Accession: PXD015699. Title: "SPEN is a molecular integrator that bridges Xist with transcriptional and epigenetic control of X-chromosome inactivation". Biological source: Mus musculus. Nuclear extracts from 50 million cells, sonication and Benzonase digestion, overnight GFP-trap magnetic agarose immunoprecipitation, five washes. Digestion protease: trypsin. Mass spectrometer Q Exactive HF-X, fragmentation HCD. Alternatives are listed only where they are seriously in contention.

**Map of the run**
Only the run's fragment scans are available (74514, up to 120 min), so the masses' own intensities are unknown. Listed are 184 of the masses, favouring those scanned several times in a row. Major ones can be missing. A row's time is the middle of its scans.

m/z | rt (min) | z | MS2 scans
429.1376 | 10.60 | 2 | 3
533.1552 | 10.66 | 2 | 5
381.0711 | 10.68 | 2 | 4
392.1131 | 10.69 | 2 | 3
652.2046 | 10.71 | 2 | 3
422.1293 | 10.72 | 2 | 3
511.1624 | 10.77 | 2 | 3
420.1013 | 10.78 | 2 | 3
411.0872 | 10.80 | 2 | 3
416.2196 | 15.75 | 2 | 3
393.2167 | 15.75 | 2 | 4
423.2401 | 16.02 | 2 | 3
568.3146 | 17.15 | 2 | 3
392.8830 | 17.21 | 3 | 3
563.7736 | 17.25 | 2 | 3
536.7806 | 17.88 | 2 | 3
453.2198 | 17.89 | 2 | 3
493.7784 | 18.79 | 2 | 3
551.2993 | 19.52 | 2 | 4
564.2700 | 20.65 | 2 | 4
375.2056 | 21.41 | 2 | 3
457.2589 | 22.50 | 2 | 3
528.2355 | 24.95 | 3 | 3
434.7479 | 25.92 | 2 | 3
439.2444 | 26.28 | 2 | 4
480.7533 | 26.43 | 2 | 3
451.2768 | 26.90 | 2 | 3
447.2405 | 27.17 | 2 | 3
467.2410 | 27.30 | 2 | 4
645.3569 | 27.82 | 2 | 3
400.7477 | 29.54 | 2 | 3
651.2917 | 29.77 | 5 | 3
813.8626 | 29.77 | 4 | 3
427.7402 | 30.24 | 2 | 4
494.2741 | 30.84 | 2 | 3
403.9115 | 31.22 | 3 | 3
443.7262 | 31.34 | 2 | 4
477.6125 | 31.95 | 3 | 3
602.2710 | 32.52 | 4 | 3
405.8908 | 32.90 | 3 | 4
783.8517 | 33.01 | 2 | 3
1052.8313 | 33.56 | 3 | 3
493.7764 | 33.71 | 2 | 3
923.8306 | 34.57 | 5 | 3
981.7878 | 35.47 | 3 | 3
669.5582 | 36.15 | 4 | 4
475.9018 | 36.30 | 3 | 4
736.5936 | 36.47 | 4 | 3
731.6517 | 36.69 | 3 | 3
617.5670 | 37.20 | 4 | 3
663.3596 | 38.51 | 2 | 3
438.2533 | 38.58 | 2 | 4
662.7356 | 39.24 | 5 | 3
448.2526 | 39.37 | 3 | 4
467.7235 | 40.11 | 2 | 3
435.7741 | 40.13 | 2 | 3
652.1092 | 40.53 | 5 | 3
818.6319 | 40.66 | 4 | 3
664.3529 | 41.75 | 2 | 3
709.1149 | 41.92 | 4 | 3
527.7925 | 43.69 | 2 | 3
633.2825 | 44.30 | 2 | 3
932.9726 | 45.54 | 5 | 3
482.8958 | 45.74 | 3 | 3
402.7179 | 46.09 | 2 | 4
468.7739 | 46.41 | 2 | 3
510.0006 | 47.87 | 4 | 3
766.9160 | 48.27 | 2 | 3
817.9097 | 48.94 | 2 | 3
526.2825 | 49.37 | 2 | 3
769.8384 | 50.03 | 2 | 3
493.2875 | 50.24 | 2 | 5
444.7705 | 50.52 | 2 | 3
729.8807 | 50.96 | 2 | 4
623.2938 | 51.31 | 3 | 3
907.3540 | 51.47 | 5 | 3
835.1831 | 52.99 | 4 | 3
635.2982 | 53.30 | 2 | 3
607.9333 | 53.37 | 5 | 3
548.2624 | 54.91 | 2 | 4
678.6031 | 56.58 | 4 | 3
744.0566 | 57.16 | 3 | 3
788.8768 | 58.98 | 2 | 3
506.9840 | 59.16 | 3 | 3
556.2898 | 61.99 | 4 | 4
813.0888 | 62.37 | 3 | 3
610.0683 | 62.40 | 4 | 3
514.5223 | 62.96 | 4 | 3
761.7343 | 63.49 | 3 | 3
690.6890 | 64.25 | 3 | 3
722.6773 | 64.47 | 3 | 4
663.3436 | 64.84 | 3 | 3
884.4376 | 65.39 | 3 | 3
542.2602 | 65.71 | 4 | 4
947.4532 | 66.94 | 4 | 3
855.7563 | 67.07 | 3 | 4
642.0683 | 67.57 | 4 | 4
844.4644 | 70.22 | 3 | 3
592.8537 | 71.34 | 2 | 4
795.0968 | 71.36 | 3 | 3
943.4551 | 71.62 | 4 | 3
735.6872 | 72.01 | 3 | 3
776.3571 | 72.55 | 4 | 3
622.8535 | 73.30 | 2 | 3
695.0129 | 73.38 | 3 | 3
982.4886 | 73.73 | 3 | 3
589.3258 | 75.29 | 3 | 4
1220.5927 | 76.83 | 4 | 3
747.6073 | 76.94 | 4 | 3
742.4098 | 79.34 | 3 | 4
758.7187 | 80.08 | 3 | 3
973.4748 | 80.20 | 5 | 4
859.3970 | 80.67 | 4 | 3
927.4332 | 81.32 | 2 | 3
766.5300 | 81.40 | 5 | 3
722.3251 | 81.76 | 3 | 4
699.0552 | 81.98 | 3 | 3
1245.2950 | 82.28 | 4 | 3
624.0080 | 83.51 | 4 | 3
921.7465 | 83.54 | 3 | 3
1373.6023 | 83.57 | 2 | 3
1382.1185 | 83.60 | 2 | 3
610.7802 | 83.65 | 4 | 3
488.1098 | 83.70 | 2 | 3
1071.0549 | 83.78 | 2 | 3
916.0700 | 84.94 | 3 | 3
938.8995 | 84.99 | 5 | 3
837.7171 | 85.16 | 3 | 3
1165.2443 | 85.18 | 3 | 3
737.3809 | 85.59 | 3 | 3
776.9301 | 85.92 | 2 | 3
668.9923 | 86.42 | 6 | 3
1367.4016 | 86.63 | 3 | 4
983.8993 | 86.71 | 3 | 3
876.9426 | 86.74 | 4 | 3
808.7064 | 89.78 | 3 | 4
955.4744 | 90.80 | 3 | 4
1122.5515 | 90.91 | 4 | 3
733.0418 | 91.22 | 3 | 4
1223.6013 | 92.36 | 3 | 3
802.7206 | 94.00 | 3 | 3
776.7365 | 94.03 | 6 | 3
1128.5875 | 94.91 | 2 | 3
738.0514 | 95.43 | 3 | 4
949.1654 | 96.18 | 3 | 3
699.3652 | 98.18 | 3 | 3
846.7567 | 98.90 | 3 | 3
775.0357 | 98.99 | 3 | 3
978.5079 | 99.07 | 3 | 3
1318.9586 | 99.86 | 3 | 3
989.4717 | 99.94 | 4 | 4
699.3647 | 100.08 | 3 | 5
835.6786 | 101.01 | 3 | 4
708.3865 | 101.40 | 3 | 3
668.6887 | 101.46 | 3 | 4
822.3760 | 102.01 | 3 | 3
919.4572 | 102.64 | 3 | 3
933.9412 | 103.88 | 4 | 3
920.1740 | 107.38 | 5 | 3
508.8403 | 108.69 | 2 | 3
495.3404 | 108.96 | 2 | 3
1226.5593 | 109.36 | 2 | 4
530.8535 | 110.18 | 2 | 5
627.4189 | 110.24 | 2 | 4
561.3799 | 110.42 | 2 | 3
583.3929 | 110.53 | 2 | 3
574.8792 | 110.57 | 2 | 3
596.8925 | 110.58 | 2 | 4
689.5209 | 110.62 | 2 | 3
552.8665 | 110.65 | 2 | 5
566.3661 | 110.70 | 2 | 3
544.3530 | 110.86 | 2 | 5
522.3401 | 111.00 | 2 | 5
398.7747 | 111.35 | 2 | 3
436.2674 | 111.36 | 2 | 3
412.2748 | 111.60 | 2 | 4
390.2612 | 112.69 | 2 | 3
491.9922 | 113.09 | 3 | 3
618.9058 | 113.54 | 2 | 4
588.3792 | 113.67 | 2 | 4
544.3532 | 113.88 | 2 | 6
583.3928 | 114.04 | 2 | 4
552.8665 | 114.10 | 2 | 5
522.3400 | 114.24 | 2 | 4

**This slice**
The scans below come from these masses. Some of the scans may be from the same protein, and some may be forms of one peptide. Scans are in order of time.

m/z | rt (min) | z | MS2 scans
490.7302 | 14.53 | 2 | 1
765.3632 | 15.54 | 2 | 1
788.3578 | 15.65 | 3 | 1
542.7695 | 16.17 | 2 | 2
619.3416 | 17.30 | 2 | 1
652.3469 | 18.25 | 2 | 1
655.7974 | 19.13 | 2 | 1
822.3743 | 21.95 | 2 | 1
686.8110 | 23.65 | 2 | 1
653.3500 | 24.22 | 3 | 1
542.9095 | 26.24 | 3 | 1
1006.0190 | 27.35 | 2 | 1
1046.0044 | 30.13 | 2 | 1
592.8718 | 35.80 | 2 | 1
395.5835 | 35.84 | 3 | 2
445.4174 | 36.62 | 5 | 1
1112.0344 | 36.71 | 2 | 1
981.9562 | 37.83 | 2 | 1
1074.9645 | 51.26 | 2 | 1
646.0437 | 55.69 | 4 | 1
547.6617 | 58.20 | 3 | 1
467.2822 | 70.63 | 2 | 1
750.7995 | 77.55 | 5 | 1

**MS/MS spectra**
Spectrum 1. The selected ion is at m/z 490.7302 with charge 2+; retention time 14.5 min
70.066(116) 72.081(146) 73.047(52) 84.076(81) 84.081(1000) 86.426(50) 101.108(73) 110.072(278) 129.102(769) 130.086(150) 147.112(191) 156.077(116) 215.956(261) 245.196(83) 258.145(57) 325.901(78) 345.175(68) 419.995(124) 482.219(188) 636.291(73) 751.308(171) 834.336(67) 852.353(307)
Interpreted peaks:
147.112  y1
751.308  y7
852.353  y8
345.175  b3
834.336  b8
129.102  y1-H2O
130.086  y1-NH3
258.145  y2-H2O
101.108  a1
482.219  p-NH3^2+
84.081  imm(K-NH3)
Best hit: KTDDGSTEK
How sure: 0.99
Source protein: Scaffold attachment factor B1 (Safb, D3YXK2)

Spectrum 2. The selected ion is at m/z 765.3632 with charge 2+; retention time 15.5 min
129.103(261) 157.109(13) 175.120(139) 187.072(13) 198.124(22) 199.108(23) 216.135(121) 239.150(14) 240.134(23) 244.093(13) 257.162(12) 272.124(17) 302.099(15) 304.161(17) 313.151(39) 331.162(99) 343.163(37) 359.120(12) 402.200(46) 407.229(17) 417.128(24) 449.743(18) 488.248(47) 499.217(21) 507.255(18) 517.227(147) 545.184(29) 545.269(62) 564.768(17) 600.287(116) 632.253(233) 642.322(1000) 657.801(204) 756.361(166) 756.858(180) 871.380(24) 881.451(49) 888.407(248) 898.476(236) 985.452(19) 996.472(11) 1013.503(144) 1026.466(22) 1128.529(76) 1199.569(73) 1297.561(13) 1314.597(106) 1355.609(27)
Interpreted peaks:
175.120  y1
304.161  y2
488.248  y4
545.269  y5
642.322  y6
898.476  y8
449.743  y8^2+
1013.503  y9
507.255  y9^2+
1128.529  y10
564.768  y10^2+
1199.569  y11
600.287  y11^2+
1314.597  y12
657.801  y12^2+
216.135  b2
331.162  b3
402.200  b4
517.227  b5
632.253  b6
888.407  b8
985.452  b9
1355.609  b13
157.109  y1-H2O
881.451  y8-NH3
996.472  y9-NH3
1297.561  y12-NH3
198.124  b2-H2O
199.108  b2-NH3
313.151  b3-H2O
499.217  b5-H2O
871.380  b8-NH3
756.361  p-H2O^2+
756.858  p-NH3^2+
187.072  int DA
244.093  int DQ
257.162  int QK
302.099  int DAD
359.120  int DDQ
417.128  int DADD
Best hit: SKDADDQKPGPSER
How sure: 0.99
Source protein: Scaffold attachment factor B1 (Safb, D3YXK2)

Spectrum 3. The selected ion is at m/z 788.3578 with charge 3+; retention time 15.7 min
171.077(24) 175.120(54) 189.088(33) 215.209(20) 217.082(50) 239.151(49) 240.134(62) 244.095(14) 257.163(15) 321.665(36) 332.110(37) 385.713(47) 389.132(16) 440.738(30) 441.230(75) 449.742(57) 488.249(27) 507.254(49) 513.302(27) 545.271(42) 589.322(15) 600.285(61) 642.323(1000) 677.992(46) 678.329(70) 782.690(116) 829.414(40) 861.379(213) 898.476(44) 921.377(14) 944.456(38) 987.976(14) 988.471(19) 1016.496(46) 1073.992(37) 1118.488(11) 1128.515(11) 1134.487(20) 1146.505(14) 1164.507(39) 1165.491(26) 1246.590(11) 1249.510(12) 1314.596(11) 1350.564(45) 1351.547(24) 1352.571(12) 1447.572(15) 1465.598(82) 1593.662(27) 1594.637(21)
Against scan 2, this peptide measures about 833.34 Da heavier. Shared peaks include scan 2's y4, y5, y6, y8, y8^2+, y9^2+, y11^2+ and y12. Shifted by that mass: that scan's b3 to 1164.507 (b11 here), b5 to 1350.564 (b13 here), b6 to 1465.598 (b14 here).
Interpreted peaks:
175.120  y1
488.249  y4
545.271  y5
642.323  y6
321.665  y6^2+
385.713  y7^2+
898.476  y8
449.742  y8^2+
507.254  y9^2+
600.285  y11^2+
1314.596  y12
829.414  y15^2+
944.456  y17^2+
987.976  y18^2+
677.992  y19^3+
1073.992  y20^2+
217.082  b2
332.110  b3
389.132  b4
921.377  b9
1164.507  b11
1350.564  b13
1465.598  b14
1593.662  b15
861.379  b16^2+
440.738  y8-H2O^2+
441.230  y8-NH3^2+
1146.505  b11-H2O
189.088  a2
782.690  p-NH3^3+
244.095  int DQ
257.163  int QK
678.329  y19^3+ iso1
988.471  y18^2+ iso1
Best hit: TDDGSTEKSKDADDQKPGPSER
How sure: 0.99
Source protein: Scaffold attachment factor B1 (Safb, D3YXK2)

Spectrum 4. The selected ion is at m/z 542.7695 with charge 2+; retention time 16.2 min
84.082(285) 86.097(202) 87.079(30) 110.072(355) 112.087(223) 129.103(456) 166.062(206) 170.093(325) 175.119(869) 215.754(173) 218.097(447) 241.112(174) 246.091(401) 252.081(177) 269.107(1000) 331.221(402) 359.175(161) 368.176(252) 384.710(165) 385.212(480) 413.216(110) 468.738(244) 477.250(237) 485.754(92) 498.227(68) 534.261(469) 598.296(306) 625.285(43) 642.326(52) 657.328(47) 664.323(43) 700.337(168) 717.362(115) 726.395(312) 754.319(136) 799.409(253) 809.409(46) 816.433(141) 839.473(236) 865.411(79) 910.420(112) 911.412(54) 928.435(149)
Interpreted peaks:
175.119  y1
331.221  y2
717.362  y5
816.433  y6
477.250  y7^2+
269.107  b2
368.176  b3
754.319  b6
910.420  b7
700.337  y5-NH3
799.409  y6-NH3
468.738  y7-NH3^2+
241.112  a2
534.261  p-NH3^2+
110.072  imm(H)
112.087  imm(R-NH3)
Best hit: MHVEQERR
How sure: 0.99
Source protein: Scaffold attachment factor B1 (Safb, D3YXK2)

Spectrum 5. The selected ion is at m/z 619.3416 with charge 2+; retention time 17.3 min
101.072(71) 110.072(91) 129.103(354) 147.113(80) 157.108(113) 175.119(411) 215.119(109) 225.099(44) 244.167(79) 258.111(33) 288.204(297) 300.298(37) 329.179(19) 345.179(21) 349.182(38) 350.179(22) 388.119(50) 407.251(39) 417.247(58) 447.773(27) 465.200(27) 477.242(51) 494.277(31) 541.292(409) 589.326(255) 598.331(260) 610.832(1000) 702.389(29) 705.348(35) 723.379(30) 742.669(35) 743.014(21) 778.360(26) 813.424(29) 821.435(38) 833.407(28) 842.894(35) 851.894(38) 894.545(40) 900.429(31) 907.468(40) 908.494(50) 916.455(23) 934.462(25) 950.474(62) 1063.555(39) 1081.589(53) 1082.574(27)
Interpreted peaks:
175.119  y1
288.204  y2
417.247  y3
702.389  y5
494.277  y7^2+
407.251  b3
821.435  b6
950.474  b7
1063.555  b8
157.108  y1-H2O
813.424  y6-H2O
610.832  p-NH3^2+
110.072  imm(H)
Best hit: IHREREELR
How sure: 0.85
Source protein: Scaffold attachment factor B1 (Safb, D3YXK2)

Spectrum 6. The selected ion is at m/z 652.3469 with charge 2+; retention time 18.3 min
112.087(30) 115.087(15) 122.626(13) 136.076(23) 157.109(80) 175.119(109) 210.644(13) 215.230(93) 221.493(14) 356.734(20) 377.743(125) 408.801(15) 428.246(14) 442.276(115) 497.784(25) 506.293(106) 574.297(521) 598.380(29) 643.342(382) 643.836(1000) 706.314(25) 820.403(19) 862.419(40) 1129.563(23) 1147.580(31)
Interpreted peaks:
175.119  y1
442.276  y4
598.380  y5
377.743  y6^2+
506.293  y8^2+
706.314  b5
862.419  b6
1129.563  b9
157.109  y1-H2O
497.784  y8-NH3^2+
643.342  p-H2O^2+
643.836  p-NH3^2+
112.087  imm(R-NH3)
136.076  imm(Y)
Best hit: YEQERRPAVR
How sure: 0.99
Source protein: Scaffold attachment factor B1 (Safb, D3YXK2)

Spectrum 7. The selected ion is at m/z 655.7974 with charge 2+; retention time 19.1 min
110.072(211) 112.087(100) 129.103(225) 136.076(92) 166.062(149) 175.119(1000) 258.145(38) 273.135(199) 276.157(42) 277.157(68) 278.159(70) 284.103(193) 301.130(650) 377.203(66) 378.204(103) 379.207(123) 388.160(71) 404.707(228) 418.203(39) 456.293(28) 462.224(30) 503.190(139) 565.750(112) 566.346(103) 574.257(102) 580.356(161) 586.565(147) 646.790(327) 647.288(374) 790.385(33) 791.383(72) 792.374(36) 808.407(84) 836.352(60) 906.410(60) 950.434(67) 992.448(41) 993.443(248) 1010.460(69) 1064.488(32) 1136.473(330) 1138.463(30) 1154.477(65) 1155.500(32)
Interpreted peaks:
175.119  y1
418.203  y3
808.407  y6
404.707  y6^2+
462.224  y7^2+
1010.460  y8
574.257  y9^2+
301.130  b2
388.160  b3
503.190  b4
1136.473  b9
790.385  y6-H2O
791.383  y6-NH3
906.410  y7-NH3
992.448  y8-H2O
993.443  y8-NH3
565.750  y9-NH3^2+
273.135  a2
646.790  p-H2O^2+
647.288  p-NH3^2+
110.072  imm(H)
112.087  imm(R-NH3)
136.076  imm(Y)
Best hit: YHSDFSRQDR
How sure: 0.99
Source protein: Scaffold attachment factor B1 (Safb, D3YXK2)

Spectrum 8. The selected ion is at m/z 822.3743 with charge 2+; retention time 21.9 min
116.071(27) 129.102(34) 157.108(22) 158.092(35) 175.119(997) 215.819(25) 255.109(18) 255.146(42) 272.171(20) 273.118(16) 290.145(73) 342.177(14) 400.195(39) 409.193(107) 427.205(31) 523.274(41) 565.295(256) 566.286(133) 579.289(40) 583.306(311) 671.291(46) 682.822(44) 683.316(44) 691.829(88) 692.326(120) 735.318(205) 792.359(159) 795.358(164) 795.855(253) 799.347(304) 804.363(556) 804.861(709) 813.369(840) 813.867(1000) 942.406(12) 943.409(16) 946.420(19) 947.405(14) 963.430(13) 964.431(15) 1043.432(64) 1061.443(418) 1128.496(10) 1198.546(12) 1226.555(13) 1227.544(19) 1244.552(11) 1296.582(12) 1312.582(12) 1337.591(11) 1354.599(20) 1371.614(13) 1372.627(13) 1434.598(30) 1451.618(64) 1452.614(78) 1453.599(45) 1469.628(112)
Interpreted peaks:
175.119  y1
290.145  y2
583.306  y4
1244.552  y9
400.195  b3
799.347  b6
946.420  b7
1061.443  b8
1354.599  b10
1469.628  b11
735.318  b11^2+
157.108  y1-H2O
158.092  y1-NH3
273.118  y2-NH3
565.295  y4-H2O
943.409  y7-NH3
691.829  y10-H2O^2+
1043.432  b8-H2O
1451.618  b11-H2O
1452.614  b11-NH3
813.369  p-H2O^2+
813.867  p-NH3^2+
409.193  int DHR
692.326  y10-H2O^2+ iso1
Best hit: QDRFHDFDHRDR
How sure: 0.98
Source protein: Scaffold attachment factor B1 (Safb, D3YXK2)

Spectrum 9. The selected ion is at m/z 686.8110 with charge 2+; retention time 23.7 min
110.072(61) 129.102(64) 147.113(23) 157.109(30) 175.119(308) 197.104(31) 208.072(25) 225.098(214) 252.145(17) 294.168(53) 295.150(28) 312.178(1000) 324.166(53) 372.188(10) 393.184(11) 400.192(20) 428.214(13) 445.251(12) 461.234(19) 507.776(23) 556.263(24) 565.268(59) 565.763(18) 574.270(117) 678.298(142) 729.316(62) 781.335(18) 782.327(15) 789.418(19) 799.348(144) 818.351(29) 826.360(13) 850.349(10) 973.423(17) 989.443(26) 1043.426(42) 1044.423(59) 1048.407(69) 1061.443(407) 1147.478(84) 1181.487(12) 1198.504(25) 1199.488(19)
Compared with scan 8, the neutral mass is about 271.13 Da lighter. Shared peaks include that scan's b3, b6, b8 and y1. Shifted by that mass: scan 8's b11 to 1198.504 (b9 here), y4 to 312.178 (y2 here), y9 to 973.423 (y7 here).
Interpreted peaks:
175.119  y1
312.178  y2
574.270  y4
826.360  y6
973.423  y7
565.268  y8^2+
400.192  b3
799.348  b6
1061.443  b8
1198.504  b9
157.109  y1-H2O
294.168  y2-H2O
295.150  y2-NH3
556.263  y4-H2O
781.335  b6-H2O
782.327  b6-NH3
1043.426  b8-H2O
1044.423  b8-NH3
678.298  p-NH3^2+
110.072  imm(H)
Best hit: QDRFHDFDHR
How sure: 0.99
Source protein: Scaffold attachment factor B1 (Safb, D3YXK2)

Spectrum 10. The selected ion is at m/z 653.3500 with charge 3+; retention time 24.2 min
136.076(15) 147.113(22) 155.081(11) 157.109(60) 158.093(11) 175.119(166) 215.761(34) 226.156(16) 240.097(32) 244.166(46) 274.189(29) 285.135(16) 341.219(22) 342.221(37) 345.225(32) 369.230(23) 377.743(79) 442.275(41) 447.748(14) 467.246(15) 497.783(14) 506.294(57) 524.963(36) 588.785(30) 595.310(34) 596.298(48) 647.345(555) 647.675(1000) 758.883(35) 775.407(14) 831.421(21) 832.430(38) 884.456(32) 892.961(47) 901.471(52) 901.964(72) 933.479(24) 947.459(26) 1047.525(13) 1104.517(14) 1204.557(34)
Compared with scan 6, this peptide measures about 654.35 Da heavier. The peaks in common include scan 6's y1, y4, y6^2+ and y8^2+.
Interpreted peaks:
175.119  y1
274.189  y2
345.225  y3
442.275  y4
377.743  y6^2+
506.294  y8^2+
524.963  y12^3+
947.459  b7
1204.557  b9
758.883  b11^2+
157.109  y1-H2O
158.093  y1-NH3
369.230  y6-NH3^2+
497.783  y8-NH3^2+
240.097  b2-NH3
647.345  p-H2O^3+
647.675  p-NH3^3+
136.076  imm(Y)
Best hit: QQELRYEQERRPAVR
How sure: 0.90
Source protein: Scaffold attachment factor B1 (Safb, D3YXK2)

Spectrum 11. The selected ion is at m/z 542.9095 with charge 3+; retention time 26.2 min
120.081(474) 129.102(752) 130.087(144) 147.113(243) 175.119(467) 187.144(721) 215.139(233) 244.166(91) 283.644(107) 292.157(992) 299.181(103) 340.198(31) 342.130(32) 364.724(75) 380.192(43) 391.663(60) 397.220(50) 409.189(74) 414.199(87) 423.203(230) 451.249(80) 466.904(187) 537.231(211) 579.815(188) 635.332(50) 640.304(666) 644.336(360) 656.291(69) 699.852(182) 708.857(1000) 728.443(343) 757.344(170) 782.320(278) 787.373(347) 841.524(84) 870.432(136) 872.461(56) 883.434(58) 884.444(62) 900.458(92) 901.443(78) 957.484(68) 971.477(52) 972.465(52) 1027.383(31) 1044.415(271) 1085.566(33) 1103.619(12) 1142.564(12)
Compared with scan 8, this peptide measures about 17.03 Da lighter. Shared peaks include scan 8's y1. Shifted by that mass: that scan's b6 to 782.320, b8 to 1044.415.
Interpreted peaks:
175.119  y1
292.157  y4^2+
423.203  y6^2+
782.320  b6
391.663  b6^2+
1044.415  b8
283.644  y4-NH3^2+
414.199  y6-H2O^2+
1027.383  b8-NH3
537.231  p-NH3^3+
120.081  imm(F)
Best hit: (pyro)-QDRFHDFDHRDR
How sure: 0.80
Source protein: Scaffold attachment factor B1 (Safb, D3YXK2), if the peptide is right

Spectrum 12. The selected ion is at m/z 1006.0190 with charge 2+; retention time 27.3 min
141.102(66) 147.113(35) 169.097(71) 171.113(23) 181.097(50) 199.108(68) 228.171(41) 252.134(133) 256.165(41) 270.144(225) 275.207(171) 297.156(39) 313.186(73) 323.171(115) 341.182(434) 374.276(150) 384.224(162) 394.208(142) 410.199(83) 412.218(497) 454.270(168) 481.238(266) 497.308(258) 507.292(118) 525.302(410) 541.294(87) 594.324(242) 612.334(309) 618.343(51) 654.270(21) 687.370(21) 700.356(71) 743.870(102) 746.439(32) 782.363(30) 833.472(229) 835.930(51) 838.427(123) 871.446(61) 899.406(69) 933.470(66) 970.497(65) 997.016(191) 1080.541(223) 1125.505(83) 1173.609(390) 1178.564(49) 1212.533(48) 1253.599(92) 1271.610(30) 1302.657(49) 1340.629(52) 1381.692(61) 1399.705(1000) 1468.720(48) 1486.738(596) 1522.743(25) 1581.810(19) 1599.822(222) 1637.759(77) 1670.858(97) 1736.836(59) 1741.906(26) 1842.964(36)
Interpreted peaks:
147.113  y1
275.207  y2
374.276  y3
618.343  y5
746.439  y6
833.472  y7
1173.609  y10
1302.657  y11
1399.705  y12
700.356  y12^2+
1486.738  y13
743.870  y13^2+
1599.822  y14
1670.858  y15
835.930  y15^2+
1741.906  y16
871.446  y16^2+
970.497  y18^2+
169.097  b2
270.144  b3
341.182  b4
412.218  b5
525.302  b6
612.334  b7
838.427  b9
1178.564  b12
1522.743  b15
1637.759  b16
1736.836  b17
1381.692  y12-H2O
1468.720  y13-H2O
1581.810  y14-H2O
252.134  b3-H2O
323.171  b4-H2O
394.208  b5-H2O
507.292  b6-H2O
594.324  b7-H2O
141.102  a2
313.186  a4
384.224  a5
497.308  a6
997.016  p-H2O^2+
171.113  int PT-CO
181.097  int PT-H2O
199.108  int PT
228.171  int VK
256.165  int AAL
541.294  int PTAALS
654.270  int PEPQDS
Best hit: APTAALSPEPQDSKEDVKK
How sure: 0.99
Source protein: Scaffold attachment factor B1 (Safb, D3YXK2) (or a close relative)

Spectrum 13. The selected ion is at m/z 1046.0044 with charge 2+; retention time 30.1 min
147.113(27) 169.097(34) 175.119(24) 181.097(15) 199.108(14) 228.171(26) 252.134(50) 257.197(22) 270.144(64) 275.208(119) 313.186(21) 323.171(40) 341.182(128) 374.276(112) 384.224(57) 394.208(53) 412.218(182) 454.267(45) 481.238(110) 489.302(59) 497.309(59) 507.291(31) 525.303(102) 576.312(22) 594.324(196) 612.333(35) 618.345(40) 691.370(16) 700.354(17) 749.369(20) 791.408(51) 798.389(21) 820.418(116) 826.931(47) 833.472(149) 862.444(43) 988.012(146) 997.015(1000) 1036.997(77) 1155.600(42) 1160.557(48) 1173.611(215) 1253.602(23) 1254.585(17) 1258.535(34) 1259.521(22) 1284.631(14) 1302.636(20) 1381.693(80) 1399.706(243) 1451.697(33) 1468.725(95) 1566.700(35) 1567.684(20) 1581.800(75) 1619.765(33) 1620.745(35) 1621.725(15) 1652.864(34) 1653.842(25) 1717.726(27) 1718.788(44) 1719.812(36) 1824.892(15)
Compared with scan 12, the neutral mass is about 79.97 Da heavier. Shared peaks include that scan's y1, y2, y3, y5, y7, y10, y12 and y12^2+. Shifted by that mass: that scan's b12 to 1258.535, b16 to 1717.726, y13 to 1566.700.
Interpreted peaks:
147.113  y1
275.208  y2
374.276  y3
489.302  y4
618.345  y5
833.472  y7
1173.611  y10
1399.706  y12
700.354  y12^2+
1566.700  y13
169.097  b2
270.144  b3
341.182  b4
412.218  b5
525.303  b6
1258.535  b12
1717.726  b16
257.197  y2-H2O
1155.600  y10-H2O
1284.631  y11-H2O
1381.693  y12-H2O
1468.725  y13-H3PO4
1581.800  y14-H3PO4
791.408  y14-H3PO4^2+
826.931  y15-H3PO4^2+
862.444  y16-H3PO4^2+
252.134  b3-H2O
323.171  b4-H2O
394.208  b5-H2O
507.291  b6-H2O
594.324  b7-H3PO4
691.370  b8-H3PO4
820.418  b9-H3PO4
1160.557  b12-H3PO4
1619.765  b16-H3PO4
313.186  a4
384.224  a5
497.309  a6
997.015  p-H3PO4^2+
1036.997  p-H2O^2+
181.097  int PT-H2O
199.108  int PT
228.171  int VK
454.267  int PTAAL
Best hit: APTAALS(ph)PEPQDSKEDVKK
How sure: 0.99
Source protein: Scaffold attachment factor B1 (Safb, D3YXK2) (or a close relative)

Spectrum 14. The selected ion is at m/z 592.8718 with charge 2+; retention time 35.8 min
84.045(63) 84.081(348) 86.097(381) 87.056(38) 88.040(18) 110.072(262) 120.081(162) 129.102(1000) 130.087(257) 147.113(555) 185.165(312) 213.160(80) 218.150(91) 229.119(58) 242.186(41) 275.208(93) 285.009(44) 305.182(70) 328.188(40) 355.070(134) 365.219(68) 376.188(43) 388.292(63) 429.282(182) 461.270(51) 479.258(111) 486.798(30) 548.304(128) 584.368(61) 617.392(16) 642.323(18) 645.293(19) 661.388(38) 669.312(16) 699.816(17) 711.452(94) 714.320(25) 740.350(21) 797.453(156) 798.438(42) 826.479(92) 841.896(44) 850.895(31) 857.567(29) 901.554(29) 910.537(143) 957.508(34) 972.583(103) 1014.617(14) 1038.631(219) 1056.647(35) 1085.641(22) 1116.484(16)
Interpreted peaks:
147.113  y1
275.208  y2
388.292  y3
429.282  y7^2+
972.583  y8
486.798  y8^2+
213.160  b2
328.188  b3
797.453  b7
910.537  b8
1038.631  b9
129.102  y1-H2O
130.087  y1-NH3
185.165  a2
229.119  int ID
242.186  int LK
84.045  imm(E-H2O)
84.081  imm(K-NH3)
86.097  imm(L/I)
88.040  imm(D)
Best hit: VIDLRAELKK
How sure: 0.99
Source protein: Scaffold attachment factor B1 (Safb, D3YXK2) (or a close relative)
Another precursor seems to contribute: VDKGIETDGSNLSGVSAK (3+, m/z 592.97): y2 218.150, y3 305.182, y5 461.270, y6 548.304, y7 661.388

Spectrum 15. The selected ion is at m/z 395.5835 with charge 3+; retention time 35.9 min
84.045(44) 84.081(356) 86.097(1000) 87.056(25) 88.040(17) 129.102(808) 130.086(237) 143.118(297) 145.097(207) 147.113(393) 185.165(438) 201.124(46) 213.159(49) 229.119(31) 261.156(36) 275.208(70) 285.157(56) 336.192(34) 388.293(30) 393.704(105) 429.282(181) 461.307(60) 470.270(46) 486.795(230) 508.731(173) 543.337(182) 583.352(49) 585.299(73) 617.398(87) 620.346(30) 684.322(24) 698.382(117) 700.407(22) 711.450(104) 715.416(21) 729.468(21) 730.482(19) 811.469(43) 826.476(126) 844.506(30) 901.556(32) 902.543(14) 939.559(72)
The same neutral mass as scan 14, at another charge and at about the same time. Shared peaks include that scan's b2, y1, y2, y3, y7^2+ and y8^2+.
Interpreted peaks:
147.113  y1
275.208  y2
388.293  y3
429.282  y7^2+
486.795  y8^2+
543.337  y9^2+
213.159  b2
129.102  y1-H2O
130.086  y1-NH3
185.165  a2
201.124  int ID-CO
229.119  int ID
470.270  int LRAE
84.045  imm(E-H2O)
84.081  imm(K-NH3)
86.097  imm(L/I)
88.040  imm(D)
Best hit: VIDLRAELKK
How sure: 0.99
Source protein: Scaffold attachment factor B1 (Safb, D3YXK2) (or a close relative)

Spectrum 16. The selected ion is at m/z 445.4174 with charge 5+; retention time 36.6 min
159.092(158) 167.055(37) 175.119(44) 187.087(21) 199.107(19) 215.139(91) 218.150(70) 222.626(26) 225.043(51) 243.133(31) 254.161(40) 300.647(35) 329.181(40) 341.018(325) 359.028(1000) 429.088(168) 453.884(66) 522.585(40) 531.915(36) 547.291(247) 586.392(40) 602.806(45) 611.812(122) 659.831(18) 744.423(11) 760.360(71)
Interpreted peaks:
218.150  y2
222.626  y4^2+
254.161  b2
760.360  b6
453.884  b11^3+
531.915  b13^3+
329.181  y3-H2O
159.092  imm(W)
Best hit: RPYEVDGRRDDAYWPEAK
How sure: 0.90
Source protein: Scaffold attachment factor B1 (Safb, D3YXK2)

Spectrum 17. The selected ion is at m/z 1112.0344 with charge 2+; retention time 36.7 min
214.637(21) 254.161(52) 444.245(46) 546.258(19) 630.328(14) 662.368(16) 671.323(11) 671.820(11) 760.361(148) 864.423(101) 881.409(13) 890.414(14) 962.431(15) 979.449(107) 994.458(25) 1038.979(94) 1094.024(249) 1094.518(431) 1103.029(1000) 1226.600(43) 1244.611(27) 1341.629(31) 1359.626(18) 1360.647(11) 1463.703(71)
Interpreted peaks:
444.245  y4
630.328  y5
864.423  y7
979.449  y8
1463.703  y12
254.161  b2
760.361  b6
1244.611  b10
1359.626  b11
890.414  b14^2+
1038.979  b17^2+
962.431  y8-NH3
1226.600  b10-H2O
1341.629  b11-H2O
671.323  b11-H2O^2+
881.409  b14-H2O^2+
994.458  b16-H2O^2+
1103.029  p-H2O^2+
671.820  b11-H2O^2+ iso1
Best hit: RPYEVDGRRDDAYWPEAK
How sure: 0.90
Source protein: Scaffold attachment factor B1 (Safb, D3YXK2)

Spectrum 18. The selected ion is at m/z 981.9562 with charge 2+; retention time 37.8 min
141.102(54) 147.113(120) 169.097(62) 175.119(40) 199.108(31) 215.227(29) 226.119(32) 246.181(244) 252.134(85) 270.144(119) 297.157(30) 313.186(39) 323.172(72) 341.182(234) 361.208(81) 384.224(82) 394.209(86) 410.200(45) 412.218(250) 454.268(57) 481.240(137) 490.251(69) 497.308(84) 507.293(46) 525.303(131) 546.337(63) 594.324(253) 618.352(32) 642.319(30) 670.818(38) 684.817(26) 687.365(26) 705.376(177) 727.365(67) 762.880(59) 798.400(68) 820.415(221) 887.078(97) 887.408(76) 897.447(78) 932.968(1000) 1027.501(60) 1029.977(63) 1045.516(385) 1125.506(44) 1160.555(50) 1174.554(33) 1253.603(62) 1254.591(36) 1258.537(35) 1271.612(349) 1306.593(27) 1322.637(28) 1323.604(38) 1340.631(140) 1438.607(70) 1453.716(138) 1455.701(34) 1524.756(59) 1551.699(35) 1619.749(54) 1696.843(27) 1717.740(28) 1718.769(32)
Compared with scan 13, this peptide measures about 128.10 Da lighter. Recurring here: that scan's b2, b3, b4, b5, b6, b12, b16 and y1. Moved by the same mass: that scan's y3 to 246.181 (y2 here), y4 to 361.208 (y3 here), y5 to 490.251 (y4 here), y7 to 705.376 (y6 here), y10 to 1045.516 (y9 here).
Interpreted peaks:
147.113  y1
246.181  y2
361.208  y3
490.251  y4
618.352  y5
705.376  y6
1045.516  y9
1174.554  y10
1271.612  y11
1438.607  y12
1551.699  y13
169.097  b2
270.144  b3
341.182  b4
412.218  b5
525.303  b6
1258.537  b12
1717.740  b16
687.365  y6-H2O
1027.501  y9-H2O
1253.603  y11-H2O
1254.591  y11-NH3
1340.631  y12-H3PO4
670.818  y12-H3PO4^2+
1453.716  y13-H3PO4
727.365  y13-H3PO4^2+
1524.756  y14-H3PO4
762.880  y14-H3PO4^2+
798.400  y15-H3PO4^2+
1696.843  y16-H3PO4
897.447  y17-H3PO4^2+
252.134  b3-H2O
323.172  b4-H2O
394.209  b5-H2O
507.293  b6-H2O
594.324  b7-H3PO4
1125.506  b11-H2O
1160.555  b12-H3PO4
1619.749  b16-H3PO4
141.102  a2
313.186  a4
384.224  a5
497.308  a6
932.968  p-H3PO4^2+
199.108  int PT
226.119  int PQ
454.268  int PTAAL
Best hit: APTAALS(ph)PEPQDSKEDVK
How sure: 0.99
Source protein: Scaffold attachment factor B1 (Safb, D3YXK2) (or a close relative)

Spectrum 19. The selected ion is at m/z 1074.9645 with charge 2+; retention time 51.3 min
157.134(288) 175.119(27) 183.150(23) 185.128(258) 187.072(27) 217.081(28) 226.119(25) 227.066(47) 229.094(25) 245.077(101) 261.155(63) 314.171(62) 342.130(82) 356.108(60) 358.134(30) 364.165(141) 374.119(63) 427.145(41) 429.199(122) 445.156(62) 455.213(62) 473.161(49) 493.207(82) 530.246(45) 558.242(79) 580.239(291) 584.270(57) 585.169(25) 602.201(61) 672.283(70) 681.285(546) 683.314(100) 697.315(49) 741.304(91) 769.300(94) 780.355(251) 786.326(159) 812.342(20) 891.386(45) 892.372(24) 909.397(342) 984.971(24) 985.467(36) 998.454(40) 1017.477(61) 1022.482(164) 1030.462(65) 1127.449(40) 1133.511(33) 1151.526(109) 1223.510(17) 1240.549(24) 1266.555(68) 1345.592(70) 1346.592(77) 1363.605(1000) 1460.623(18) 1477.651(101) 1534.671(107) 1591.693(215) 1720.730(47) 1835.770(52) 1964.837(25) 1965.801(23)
Interpreted peaks:
261.155  y2
364.165  y3
493.207  y4
580.239  y5
681.285  y6
780.355  y7
909.397  y8
1022.482  y9
1151.526  y10
1266.555  y11
1363.605  y12
1477.651  y13
1534.671  y14
1591.693  y15
1720.730  y16
1835.770  y17
185.128  b2
314.171  b3
429.199  b4
558.242  b5
672.283  b7
786.326  b8
1127.449  b11
891.386  y8-H2O
892.372  y8-NH3
1133.511  y10-H2O
1345.592  y12-H2O
1460.623  y13-NH3
769.300  b8-NH3
1223.510  b12-NH3
157.134  a2
530.246  a5
187.072  int EG
217.081  int SE
227.066  int ED-H2O
229.094  int GGN
245.077  int ED
342.130  int PDE
356.108  int EDE-H2O
358.134  int EGGN
374.119  int EDE
455.213  int PDEI
1346.592  y12-H2O iso1
Best hit: AIEDEGGNPDEIEVTSECNK
How sure: 0.99
Source protein: Scaffold attachment factor B1 (Safb, D3YXK2)

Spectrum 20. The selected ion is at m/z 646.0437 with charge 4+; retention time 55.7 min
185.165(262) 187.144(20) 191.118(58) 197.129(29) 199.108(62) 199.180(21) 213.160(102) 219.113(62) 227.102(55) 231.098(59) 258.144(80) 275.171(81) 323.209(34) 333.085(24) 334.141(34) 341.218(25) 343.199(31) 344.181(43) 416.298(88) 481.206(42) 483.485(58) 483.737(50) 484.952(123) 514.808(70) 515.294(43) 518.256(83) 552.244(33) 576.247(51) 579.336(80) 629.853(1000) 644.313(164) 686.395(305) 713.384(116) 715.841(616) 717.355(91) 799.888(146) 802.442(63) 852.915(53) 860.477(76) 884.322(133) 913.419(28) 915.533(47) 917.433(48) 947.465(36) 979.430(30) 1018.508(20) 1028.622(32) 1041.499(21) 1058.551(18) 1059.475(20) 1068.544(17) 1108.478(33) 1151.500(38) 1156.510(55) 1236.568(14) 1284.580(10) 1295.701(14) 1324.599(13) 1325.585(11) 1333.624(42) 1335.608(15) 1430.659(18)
Interpreted peaks:
275.171  y2
518.256  y5
979.430  y10
1108.478  y11
1236.568  y12
1333.624  y13
1430.659  y14
715.841  y14^2+
799.888  y16^2+
219.113  b2
481.206  b4
552.244  b5
884.322  b8
258.144  y2-NH3
191.118  a2
323.209  int PPK
333.085  int CND
334.141  int AFD
Best hit: FAFDACNDVPAPPKESSASEGADQK
How sure: 0.99
Source protein: Scaffold attachment factor B1 (Safb, D3YXK2) (or a close relative)

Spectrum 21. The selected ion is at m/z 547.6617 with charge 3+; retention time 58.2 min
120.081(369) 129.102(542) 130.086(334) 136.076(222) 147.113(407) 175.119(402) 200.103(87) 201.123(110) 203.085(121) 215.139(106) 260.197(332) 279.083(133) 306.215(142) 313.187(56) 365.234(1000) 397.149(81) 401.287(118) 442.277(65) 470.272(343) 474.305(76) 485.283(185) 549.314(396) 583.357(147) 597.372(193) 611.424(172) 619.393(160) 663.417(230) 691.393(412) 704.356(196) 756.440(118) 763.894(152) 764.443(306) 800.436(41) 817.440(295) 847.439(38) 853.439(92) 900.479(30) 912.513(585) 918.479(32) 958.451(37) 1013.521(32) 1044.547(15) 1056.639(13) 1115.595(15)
Interpreted peaks:
147.113  y1
260.197  y2
365.234  y6^2+
1056.639  y9
663.417  y11^2+
764.443  y13^2+
201.123  b2
912.513  b8
691.393  b12^2+
129.102  y1-H2O
130.086  y1-NH3
470.272  int LRAE
Best hit: LSDLRVIDLRAELK
How sure: 0.99
Source protein: Scaffold attachment factor B1 (Safb, D3YXK2) (or a close relative)

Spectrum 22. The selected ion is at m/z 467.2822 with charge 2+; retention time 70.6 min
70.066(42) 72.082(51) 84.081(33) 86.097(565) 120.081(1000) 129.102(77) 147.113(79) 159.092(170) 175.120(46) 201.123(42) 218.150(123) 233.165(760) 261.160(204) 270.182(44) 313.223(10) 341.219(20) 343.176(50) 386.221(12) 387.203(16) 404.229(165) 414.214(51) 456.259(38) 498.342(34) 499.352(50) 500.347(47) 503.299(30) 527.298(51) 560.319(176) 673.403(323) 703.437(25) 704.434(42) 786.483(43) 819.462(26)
Interpreted peaks:
147.113  y1
218.150  y2
404.229  y3
503.299  y4
560.319  y5
673.403  y6
786.483  y7
261.160  b2
129.102  y1-H2O
201.123  y2-NH3
386.221  y3-H2O
387.203  y3-NH3
233.165  a2
270.182  int LGV
343.176  int GVW
414.214  int GVWA
456.259  int LGVW
72.082  imm(V)
84.081  imm(K-NH3)
86.097  imm(L/I)
120.081  imm(F)
159.092  imm(W)
Best hit: FLLGVWAK
How sure: 0.99
Source protein: Pre-mRNA-splicing factor 18 (Prpf18, Q8BM39)

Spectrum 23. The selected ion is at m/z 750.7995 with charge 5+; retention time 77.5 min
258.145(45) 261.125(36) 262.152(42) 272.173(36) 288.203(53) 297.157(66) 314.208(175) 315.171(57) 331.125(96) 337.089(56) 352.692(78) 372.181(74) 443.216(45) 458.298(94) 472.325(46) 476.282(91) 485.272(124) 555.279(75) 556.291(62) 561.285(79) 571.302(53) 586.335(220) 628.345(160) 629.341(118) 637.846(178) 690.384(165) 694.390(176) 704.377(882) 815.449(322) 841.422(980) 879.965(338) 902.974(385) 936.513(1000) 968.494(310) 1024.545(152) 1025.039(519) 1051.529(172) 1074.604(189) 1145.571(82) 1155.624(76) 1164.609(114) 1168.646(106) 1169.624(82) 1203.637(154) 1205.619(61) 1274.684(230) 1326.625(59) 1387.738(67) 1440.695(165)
Interpreted peaks:
262.152  y2
476.282  y4
704.377  y6
352.692  y6^2+
1074.604  y9
1203.637  y10
1274.684  y11
637.846  y11^2+
694.390  y12^2+
815.449  y14^2+
879.965  y15^2+
936.513  y16^2+
841.422  b15^2+
561.285  b15^3+
629.341  y11-NH3^2+
1169.624  y21-H2O^2+
1051.529  b19-H2O^2+
258.145  int KE
443.216  int ELAE
Best hit: IQPKEDDQKPLTSSNPVLELELAEEKLPMTLSR via the M+1 peak
How sure: 0.90
Source protein: Pre-mRNA-splicing factor 18 (Prpf18, Q8BM39)

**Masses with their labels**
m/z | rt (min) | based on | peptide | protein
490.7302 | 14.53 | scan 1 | KTDDGSTEK | Safb
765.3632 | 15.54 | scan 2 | SKDADDQKPGPSER | Safb
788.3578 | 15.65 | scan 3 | TDDGSTEKSKDADDQKPGPSER | Safb
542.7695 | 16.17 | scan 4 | MHVEQERR | Safb
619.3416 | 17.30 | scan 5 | IHREREELR | Safb
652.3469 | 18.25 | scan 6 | YEQERRPAVR | Safb
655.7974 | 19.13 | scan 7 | YHSDFSRQDR | Safb
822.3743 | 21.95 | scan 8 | QDRFHDFDHRDR | Safb
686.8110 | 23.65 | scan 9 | QDRFHDFDHR | Safb
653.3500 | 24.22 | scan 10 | QQELRYEQERRPAVR | Safb
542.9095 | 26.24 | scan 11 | (pyro)-QDRFHDFDHRDR (uncertain) | Safb, if the peptide is right
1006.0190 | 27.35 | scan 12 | APTAALSPEPQDSKEDVKK | Safb (or a close relative)
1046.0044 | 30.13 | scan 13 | APTAALS(ph)PEPQDSKEDVKK | Safb (or a close relative)
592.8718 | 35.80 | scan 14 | VIDLRAELKK | Safb (or a close relative)
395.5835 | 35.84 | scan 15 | VIDLRAELKK | Safb (or a close relative)
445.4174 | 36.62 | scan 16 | RPYEVDGRRDDAYWPEAK | Safb
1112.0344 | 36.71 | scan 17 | RPYEVDGRRDDAYWPEAK | Safb
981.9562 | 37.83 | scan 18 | APTAALS(ph)PEPQDSKEDVK | Safb (or a close relative)
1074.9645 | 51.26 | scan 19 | AIEDEGGNPDEIEVTSECNK | Safb
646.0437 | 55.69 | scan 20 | FAFDACNDVPAPPKESSASEGADQK | Safb (or a close relative)
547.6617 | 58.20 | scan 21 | LSDLRVIDLRAELK | Safb (or a close relative)
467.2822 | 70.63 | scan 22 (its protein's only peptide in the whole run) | FLLGVWAK | Prpf18 (rests on one peptide)
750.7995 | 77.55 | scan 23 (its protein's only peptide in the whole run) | IQPKEDDQKPLTSSNPVLELELAEEKLPMTLSR via the M+1 peak | Prpf18 (rests on one peptide)

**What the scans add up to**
- Scans 1, 2, 3, 4, 5, 6, 7, 8, 9, 10, 12, 13, 14, 15, 16, 17, 18, 19, 20 and 21: 17 peptides of Scaffold attachment factor B1 (Safb, D3YXK2). These scans cover residues 31-45, 64-83, 360-403, 549-571, 695-702, 708-716, 718-750 and 758-776 of its 937 residues. 5 of the peptides could also come from a close relative. Scan 11 may belong here too.
- Scans 22 and 23: 2 peptides of Pre-mRNA-splicing factor 18 (Prpf18, Q8BM39). These scans cover residues 49-81 and 194-201 of its 342 residues.